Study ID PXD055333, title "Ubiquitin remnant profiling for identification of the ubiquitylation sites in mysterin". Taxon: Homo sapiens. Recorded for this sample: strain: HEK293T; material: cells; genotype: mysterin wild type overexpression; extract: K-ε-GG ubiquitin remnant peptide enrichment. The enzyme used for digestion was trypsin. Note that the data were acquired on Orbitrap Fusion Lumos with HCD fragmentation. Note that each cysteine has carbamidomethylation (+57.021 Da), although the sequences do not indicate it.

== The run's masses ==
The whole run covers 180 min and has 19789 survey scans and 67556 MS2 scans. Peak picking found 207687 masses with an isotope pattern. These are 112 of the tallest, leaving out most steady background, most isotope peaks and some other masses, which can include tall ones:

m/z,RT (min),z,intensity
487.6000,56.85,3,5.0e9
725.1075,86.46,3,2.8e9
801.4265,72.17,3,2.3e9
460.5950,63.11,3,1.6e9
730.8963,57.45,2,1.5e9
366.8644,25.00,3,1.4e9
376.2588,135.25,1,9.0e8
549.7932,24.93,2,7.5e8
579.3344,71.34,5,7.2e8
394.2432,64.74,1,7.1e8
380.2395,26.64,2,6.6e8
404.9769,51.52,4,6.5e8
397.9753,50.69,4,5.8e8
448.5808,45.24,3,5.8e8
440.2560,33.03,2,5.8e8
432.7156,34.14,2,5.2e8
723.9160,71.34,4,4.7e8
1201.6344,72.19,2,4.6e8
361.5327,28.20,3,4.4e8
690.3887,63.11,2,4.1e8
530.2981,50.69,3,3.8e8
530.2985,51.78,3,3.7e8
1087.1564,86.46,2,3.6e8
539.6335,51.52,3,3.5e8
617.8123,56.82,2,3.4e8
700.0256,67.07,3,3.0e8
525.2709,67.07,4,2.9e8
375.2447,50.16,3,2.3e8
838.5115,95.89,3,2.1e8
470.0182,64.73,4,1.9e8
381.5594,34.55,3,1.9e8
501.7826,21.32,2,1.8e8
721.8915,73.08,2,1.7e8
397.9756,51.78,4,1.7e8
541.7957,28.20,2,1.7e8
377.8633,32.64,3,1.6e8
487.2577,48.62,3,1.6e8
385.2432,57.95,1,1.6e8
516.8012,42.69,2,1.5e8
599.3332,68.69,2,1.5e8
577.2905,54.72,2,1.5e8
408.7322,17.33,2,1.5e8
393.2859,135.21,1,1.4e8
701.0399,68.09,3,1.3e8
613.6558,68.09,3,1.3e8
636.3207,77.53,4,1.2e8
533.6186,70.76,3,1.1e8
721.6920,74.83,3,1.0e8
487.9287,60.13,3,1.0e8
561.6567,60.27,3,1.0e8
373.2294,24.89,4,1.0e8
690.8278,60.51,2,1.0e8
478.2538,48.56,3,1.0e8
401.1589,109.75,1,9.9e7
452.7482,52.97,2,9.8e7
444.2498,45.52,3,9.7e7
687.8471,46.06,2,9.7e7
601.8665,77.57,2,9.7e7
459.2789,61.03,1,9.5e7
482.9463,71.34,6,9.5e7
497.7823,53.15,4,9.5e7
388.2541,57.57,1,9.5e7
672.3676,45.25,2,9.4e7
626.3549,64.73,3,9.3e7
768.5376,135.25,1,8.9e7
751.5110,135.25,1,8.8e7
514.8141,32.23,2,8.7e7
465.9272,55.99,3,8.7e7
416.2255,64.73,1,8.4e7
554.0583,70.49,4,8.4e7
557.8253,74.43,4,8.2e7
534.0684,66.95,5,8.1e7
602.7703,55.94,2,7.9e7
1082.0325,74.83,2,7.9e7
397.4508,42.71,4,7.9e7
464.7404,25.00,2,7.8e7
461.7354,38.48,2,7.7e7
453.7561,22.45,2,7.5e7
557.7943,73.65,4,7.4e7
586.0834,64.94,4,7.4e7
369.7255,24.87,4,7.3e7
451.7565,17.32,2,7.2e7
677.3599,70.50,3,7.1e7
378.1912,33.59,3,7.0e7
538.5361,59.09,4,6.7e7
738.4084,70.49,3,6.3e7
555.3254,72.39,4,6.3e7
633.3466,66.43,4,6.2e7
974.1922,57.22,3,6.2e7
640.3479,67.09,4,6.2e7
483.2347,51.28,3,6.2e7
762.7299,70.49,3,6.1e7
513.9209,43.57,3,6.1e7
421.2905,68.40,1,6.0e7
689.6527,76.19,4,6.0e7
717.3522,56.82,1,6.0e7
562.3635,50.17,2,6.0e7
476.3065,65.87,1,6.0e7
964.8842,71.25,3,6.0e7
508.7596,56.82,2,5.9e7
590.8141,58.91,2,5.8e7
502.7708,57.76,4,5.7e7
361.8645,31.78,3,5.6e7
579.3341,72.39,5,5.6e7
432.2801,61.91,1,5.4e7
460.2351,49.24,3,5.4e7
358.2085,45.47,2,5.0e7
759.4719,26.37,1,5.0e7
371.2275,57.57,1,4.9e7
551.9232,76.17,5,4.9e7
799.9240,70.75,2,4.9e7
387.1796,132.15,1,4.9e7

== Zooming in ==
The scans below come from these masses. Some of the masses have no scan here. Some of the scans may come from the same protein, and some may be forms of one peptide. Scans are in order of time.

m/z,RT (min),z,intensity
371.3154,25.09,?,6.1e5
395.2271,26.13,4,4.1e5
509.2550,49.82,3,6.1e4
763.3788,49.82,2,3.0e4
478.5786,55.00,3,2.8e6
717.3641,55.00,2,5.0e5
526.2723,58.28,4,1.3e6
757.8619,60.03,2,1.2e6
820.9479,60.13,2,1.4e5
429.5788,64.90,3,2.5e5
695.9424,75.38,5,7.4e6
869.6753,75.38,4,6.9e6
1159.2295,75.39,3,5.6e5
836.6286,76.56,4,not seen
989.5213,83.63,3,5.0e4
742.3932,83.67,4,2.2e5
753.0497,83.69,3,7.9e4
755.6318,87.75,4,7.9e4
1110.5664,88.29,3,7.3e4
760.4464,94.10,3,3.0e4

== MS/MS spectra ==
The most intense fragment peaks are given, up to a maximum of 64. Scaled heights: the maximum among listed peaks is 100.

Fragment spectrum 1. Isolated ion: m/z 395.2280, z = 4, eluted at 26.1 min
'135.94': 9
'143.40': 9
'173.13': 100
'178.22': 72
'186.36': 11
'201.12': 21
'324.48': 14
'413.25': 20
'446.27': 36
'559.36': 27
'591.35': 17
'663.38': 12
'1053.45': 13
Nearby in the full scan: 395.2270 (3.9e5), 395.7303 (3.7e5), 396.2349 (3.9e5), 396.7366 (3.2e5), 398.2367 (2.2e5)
Assigned peaks: nothing assigned
Plausible peptides: unknown

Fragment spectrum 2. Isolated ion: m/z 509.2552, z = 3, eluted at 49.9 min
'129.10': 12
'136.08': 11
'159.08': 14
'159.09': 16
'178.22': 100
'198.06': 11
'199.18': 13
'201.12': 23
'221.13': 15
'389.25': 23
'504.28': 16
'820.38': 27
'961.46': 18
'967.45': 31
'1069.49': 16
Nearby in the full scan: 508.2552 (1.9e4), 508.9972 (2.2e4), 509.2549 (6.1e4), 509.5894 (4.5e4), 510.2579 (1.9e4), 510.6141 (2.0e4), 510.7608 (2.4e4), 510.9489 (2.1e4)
Assigned peaks: 389.25 y2, 504.28 y3, 820.38 y6, 967.45 y7, 159.08 b2, 129.10 y1-H2O
Plausible peptides: {"ASVSITFDNSDK[GG]K": "very likely"}

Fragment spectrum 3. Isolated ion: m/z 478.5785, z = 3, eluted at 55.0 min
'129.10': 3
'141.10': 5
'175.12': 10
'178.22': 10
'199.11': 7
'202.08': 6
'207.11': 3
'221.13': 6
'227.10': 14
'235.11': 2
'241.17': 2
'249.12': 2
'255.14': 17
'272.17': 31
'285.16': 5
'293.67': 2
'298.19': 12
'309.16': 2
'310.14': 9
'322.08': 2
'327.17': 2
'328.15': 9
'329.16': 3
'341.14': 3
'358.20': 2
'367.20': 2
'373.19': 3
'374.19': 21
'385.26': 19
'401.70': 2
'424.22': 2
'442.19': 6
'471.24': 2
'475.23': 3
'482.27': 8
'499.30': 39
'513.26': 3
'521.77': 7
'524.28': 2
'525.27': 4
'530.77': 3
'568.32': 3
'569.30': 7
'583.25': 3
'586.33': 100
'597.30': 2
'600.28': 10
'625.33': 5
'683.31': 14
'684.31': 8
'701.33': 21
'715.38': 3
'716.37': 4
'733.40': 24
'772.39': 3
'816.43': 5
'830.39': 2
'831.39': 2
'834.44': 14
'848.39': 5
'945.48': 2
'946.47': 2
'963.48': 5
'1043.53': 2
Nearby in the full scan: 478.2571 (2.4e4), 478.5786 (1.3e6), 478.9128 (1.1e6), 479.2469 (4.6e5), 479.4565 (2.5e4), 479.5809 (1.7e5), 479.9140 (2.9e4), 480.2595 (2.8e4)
Assigned peaks: 175.12 y1, 272.17 y2, 385.26 y3, 499.30 y4, 586.33 y5, 293.67 y5²⁺, 733.40 y6, 367.20 y6²⁺, 834.44 y7, 963.48 y8, 530.77 y9²⁺, 374.19 b2, 471.24 b3, 600.28 b4, 701.33 b5, 848.39 b6, 255.14 y2-NH3, 482.27 y4-NH3, 568.32 y5-H2O, 569.30 y5-NH3, 285.16 y5-NH3²⁺, 715.38 y6-H2O, 716.37 y6-NH3, 358.20 y6-H2O²⁺, 816.43 y7-H2O, 945.48 y8-H2O, 946.47 y8-NH3, 1043.53 y9-NH3, 521.77 y9-H2O²⁺, 583.25 b4-NH3, 683.31 b5-H2O, 684.31 b5-NH3, 830.39 b6-H2O, 199.11 int PE-CO, 202.08 int SN, 207.11 int FS-CO, 221.13 int TF-CO, 227.10 int PE, 235.11 int FS, 249.12 int TF, 310.14 int PET-H2O, 328.15 int PET
Plausible peptides: {"K[GG]MPETFSNLPR": "near certain"}

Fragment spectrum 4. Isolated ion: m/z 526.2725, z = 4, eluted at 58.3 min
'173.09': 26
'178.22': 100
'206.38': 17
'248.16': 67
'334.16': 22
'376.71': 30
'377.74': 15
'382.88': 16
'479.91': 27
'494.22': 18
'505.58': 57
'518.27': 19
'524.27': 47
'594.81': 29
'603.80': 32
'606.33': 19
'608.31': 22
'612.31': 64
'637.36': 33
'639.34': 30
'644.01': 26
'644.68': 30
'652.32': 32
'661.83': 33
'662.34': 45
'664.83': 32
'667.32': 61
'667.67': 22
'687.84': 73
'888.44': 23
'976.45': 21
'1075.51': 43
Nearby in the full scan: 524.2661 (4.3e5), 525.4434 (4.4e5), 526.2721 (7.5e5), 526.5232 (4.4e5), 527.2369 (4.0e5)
Assigned peaks: 248.16 y2, 524.27 y4, 637.36 y5, 888.44 y7, 612.31 y10²⁺, 667.67 y17³⁺, 173.09 b2, 667.32 b6, 334.16 b6²⁺, 664.83 b12²⁺, 603.80 y10-NH3²⁺
Plausible peptides: {"TANKDHLVTAYNHLFETK": "near certain"}

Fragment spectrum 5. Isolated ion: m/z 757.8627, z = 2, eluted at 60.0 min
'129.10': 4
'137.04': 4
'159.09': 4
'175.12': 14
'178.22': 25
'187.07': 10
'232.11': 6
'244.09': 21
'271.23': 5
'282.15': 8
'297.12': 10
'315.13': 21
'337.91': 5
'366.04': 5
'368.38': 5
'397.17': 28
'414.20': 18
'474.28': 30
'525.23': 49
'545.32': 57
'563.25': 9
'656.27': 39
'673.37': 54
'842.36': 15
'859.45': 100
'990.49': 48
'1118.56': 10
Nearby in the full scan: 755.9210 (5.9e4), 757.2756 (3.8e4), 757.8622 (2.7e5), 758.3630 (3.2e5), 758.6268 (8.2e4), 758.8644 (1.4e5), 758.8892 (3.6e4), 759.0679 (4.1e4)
Assigned peaks: 175.12 y1, 474.28 y3, 545.32 y4, 673.37 y5, 859.45 y6, 990.49 y7, 1118.56 y8, 282.15 b3, 397.17 b4, 525.23 b5, 656.27 b6, 842.36 b7, 187.07 int AD, 244.09 int DQ, 315.13 int ADQ, 414.20 int VADQ, 159.09 immonium W
Plausible peptides: {"[Gln->pyro-Glu]-QVADQMWQAGK[GG]R": "near certain"}

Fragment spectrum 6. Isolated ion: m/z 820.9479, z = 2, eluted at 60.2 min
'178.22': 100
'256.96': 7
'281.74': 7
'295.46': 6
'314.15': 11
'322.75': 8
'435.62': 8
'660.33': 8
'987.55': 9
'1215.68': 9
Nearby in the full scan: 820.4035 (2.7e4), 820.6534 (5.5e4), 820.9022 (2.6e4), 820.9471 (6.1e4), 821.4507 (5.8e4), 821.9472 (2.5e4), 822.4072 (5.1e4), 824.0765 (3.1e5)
Assigned peaks: 987.55 y7, 314.15 b3
Plausible peptides: {"NQALNIAWQK[GG]VNK": "toss-up", "NQALNIAWQKVNK[GG]": "long shot"}
The peaks do not settle the modification site.

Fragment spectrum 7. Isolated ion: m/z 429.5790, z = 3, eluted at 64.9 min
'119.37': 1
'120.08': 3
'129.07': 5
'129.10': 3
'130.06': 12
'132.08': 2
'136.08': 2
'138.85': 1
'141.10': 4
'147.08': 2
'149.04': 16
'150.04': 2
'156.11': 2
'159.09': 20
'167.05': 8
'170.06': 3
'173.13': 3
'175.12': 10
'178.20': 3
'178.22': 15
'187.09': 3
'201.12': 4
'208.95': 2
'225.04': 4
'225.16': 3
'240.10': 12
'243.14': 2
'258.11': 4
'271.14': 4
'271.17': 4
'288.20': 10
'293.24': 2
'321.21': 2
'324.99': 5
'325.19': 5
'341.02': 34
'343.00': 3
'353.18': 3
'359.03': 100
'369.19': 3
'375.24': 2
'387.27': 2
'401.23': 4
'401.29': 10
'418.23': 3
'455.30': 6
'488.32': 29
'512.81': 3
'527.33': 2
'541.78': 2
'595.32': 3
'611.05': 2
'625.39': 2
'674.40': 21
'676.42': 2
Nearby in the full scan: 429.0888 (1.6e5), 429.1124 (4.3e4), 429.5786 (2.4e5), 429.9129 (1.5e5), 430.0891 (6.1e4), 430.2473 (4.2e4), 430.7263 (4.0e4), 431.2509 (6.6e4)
Assigned peaks: 175.12 y1, 288.20 y2, 401.29 y3, 488.32 y4, 674.40 y5, 258.11 b2, 271.17 y2-NH3, 240.10 b2-H2O, 353.18 b3-H2O, 595.32 b4-H2O, 159.09 immonium W
Plausible peptides: {"EQIK[GG]WSLLR": "near certain"}

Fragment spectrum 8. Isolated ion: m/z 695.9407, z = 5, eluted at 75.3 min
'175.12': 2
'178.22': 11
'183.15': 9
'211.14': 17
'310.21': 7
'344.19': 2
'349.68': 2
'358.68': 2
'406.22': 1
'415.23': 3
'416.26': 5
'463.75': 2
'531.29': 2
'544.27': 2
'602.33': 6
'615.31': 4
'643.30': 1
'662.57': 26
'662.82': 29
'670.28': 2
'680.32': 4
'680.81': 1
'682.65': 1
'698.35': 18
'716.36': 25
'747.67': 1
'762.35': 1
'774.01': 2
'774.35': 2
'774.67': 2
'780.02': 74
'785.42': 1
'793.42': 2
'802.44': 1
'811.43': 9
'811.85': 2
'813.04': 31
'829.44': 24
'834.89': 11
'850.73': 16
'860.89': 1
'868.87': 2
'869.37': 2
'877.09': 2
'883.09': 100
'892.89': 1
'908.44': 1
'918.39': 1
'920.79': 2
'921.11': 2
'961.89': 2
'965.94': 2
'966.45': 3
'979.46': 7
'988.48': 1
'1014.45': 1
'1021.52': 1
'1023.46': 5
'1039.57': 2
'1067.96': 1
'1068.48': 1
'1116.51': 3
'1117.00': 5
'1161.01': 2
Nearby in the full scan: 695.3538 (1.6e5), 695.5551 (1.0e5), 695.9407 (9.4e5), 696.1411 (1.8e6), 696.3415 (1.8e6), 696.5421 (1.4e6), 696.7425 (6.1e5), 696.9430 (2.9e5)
Assigned peaks: 175.12 y1, 416.26 y3, 531.29 y4, 602.33 y5, 834.89 y14²⁺, 747.67 y19³⁺, 780.02 y20³⁺, 813.04 y21³⁺, 850.73 y22³⁺, 883.09 y23³⁺, 920.79 y24³⁺, 344.19 b2, 415.23 b3, 544.27 b4, 615.31 b5, 716.36 b6, 358.68 b6²⁺, 829.44 b7, 463.75 b8²⁺, 1039.57 b9, 1161.01 y20-NH3²⁺, 698.35 b6-H2O, 349.68 b6-H2O²⁺, 811.43 b7-H2O, 406.22 b7-H2O²⁺, 183.15 int IP-CO, 211.14 int IP, 310.21 int PLV, 670.28 int PGRDED
Plausible peptides: {"TK[GG]AEATIPLVPGRDEDFVGRDDFDDADQLR": "near certain"}

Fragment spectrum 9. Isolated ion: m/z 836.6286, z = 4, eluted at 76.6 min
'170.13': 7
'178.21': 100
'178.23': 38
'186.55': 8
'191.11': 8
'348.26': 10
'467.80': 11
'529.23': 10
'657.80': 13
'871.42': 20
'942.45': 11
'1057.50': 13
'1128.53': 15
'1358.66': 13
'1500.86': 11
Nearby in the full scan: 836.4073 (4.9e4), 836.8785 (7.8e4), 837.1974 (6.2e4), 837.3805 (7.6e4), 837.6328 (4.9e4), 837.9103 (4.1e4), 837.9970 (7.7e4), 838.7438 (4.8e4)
Assigned peaks: 1358.66 y11, 871.42 b7, 942.45 b8, 1057.50 b9, 529.23 b9²⁺, 1128.53 b10, 657.80 b12²⁺
Plausible peptides: {"LREEEVDADAADAAAAEEEDGEFLGM[Oxidation]K[GG]GFK": "toss-up"}

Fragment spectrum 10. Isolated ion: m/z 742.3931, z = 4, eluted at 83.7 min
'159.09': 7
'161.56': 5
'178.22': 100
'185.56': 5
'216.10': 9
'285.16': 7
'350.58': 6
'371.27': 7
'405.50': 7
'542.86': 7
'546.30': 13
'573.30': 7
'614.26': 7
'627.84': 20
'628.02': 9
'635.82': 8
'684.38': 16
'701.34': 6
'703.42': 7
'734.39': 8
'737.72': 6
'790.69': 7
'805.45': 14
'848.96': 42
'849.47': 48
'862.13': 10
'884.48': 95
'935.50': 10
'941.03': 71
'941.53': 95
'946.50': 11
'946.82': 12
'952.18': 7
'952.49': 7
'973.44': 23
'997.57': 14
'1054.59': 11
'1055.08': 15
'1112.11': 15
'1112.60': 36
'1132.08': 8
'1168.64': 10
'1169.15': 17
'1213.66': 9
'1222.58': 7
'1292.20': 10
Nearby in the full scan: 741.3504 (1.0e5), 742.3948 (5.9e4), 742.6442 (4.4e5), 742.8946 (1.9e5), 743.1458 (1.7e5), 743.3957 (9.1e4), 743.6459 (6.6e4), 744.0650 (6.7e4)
Assigned peaks: 935.50 y9, 546.30 y10²⁺, 627.84 y11²⁺, 684.38 y12²⁺, 805.45 y13²⁺, 848.96 y14²⁺, 884.48 y15²⁺, 941.03 y16²⁺, 997.57 y17²⁺, 1054.59 y18²⁺, 1112.11 y19²⁺, 1168.64 y20²⁺, 285.16 b3, 973.44 b10, 614.26 b7-NH3, 216.10 int NT, 849.47 y14²⁺ M+1, 941.53 y16²⁺ M+1, 1055.08 y18²⁺ M+1, 1112.60 y19²⁺ M+1, 1169.15 y20²⁺ M+1
Plausible peptides: {"IGNTGGMLDNILASK[GG]LYRPGSVAYVSR": "near certain"}

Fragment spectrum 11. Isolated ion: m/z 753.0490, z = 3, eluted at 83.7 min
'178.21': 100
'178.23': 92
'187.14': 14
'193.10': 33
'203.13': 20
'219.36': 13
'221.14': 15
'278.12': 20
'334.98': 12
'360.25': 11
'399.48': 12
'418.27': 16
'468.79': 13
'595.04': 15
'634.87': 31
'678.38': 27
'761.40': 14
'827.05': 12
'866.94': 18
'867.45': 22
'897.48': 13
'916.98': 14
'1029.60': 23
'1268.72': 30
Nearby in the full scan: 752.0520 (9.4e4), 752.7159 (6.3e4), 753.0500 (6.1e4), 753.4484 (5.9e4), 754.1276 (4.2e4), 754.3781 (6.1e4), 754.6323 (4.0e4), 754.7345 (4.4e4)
Assigned peaks: 418.27 y4, 1029.60 y9, 1268.72 y12, 634.87 y12²⁺, 678.38 y13²⁺, 866.94 y16²⁺, 278.12 b3, 193.10 a2
Plausible peptides: {"GYGFVDFDSPAAAQK[GG]AVSALK as its M+1 isotope": "likely", "GYGFVDFDSPAAAQKAVSALK[GG] as its M+1 isotope": "long shot"}
The peaks do not settle the modification site.

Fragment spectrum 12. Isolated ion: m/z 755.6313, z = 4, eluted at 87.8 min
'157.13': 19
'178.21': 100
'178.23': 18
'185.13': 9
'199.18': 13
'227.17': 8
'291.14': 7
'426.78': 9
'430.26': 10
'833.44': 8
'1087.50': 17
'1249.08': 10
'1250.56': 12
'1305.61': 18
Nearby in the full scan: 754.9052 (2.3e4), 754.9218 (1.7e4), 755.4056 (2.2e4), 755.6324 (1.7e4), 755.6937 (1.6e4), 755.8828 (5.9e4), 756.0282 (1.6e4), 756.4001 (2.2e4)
Assigned peaks: 430.26 y4, 1087.50 y9, 1250.56 y10, 185.13 b2, 157.13 a2
Plausible peptides: {"AILILDNDGDRLFAK[GG]YYDDTYPSVK": "toss-up"}

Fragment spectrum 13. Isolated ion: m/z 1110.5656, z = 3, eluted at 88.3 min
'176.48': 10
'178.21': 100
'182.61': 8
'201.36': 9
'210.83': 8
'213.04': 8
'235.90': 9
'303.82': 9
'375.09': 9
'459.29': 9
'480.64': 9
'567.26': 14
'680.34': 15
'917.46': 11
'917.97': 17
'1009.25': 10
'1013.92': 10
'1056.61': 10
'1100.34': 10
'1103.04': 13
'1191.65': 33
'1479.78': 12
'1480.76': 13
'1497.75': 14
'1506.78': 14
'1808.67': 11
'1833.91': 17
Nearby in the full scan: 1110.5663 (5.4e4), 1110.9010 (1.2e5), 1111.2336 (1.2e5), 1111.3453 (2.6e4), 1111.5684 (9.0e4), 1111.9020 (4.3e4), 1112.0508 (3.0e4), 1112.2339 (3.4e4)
Assigned peaks: 459.29 y4, 1191.65 y9, 1506.78 y12, 1833.91 y15, 917.46 y15²⁺, 567.26 b5-NH3, 680.34 b6-NH3
Plausible peptides: {"QPFPNIVQLGLCEPETSEVYQQAK[GG]LQAK": "toss-up"}

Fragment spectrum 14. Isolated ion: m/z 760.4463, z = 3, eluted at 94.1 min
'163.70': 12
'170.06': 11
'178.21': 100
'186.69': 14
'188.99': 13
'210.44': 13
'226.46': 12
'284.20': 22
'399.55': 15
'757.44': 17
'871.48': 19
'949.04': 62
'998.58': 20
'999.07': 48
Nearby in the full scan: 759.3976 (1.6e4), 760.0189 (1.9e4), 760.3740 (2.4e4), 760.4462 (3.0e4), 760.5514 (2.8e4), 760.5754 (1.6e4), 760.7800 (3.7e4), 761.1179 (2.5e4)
Assigned peaks: 757.44 y12²⁺, 949.04 y16²⁺, 998.58 y17²⁺, 284.20 b3, 999.07 y17²⁺ M+1
Plausible peptides: {"LGLVGVNLTLDGVKSWLK[GG]PR": "long shot", "LGLVGVNLTLDGVK[GG]SWLKPR": "long shot"}
The peaks do not settle the modification site.

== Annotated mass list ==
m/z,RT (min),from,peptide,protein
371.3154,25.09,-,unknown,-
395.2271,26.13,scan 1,unknown,-
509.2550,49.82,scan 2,ASVSITFDNSDK[GG]K,SMC2
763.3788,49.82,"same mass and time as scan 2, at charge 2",ASVSITFDNSDK[GG]K,SMC2
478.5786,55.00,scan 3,K[GG]MPETFSNLPR,NDFIP1
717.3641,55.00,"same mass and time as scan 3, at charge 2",K[GG]MPETFSNLPR,NDFIP1
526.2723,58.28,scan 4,TANKDHLVTAYNHLFETK,FKBP3
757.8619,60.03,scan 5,[Gln->pyro-Glu]-QVADQMWQAGK[GG]R,YIPF3
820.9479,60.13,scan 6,NQALNIAWQK[GG]VNK (uncertain),"SMC2, if the peptide is right"
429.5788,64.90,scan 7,EQIK[GG]WSLLR,COPZ1
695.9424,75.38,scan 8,TK[GG]AEATIPLVPGRDEDFVGRDDFDDADQLR,NDFIP1
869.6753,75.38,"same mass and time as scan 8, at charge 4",TK[GG]AEATIPLVPGRDEDFVGRDDFDDADQLR,NDFIP1
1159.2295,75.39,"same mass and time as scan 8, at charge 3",TK[GG]AEATIPLVPGRDEDFVGRDDFDDADQLR,NDFIP1
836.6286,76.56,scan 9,LREEEVDADAADAAAAEEEDGEFLGM[Oxidation]K[GG]GFK (uncertain),"YIPF3, if the peptide is right"
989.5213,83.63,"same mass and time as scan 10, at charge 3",IGNTGGMLDNILASK[GG]LYRPGSVAYVSR,ACLY
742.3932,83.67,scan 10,IGNTGGMLDNILASK[GG]LYRPGSVAYVSR,ACLY
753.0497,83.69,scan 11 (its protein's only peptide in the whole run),GYGFVDFDSPAAAQK[GG]AVSALK as its M+1 isotope (site uncertain),RBMS1 (rests on one peptide)
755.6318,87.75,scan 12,AILILDNDGDRLFAK[GG]YYDDTYPSVK (uncertain),"COPZ1, if the peptide is right"
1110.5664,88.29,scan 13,QPFPNIVQLGLCEPETSEVYQQAK[GG]LQAK (uncertain),"APAF1, if the peptide is right"
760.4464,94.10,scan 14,LGLVGVNLTLDGVKSWLK[GG]PR (only a guess),"ACLY, if the peptide is right"

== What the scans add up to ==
- Scans 3 and 8: 2 peptides of NEDD4 family-interacting protein 1 (NDFIP1, Q9BT67). These scans cover residues 82-111 and 204-214 of its 221 residues.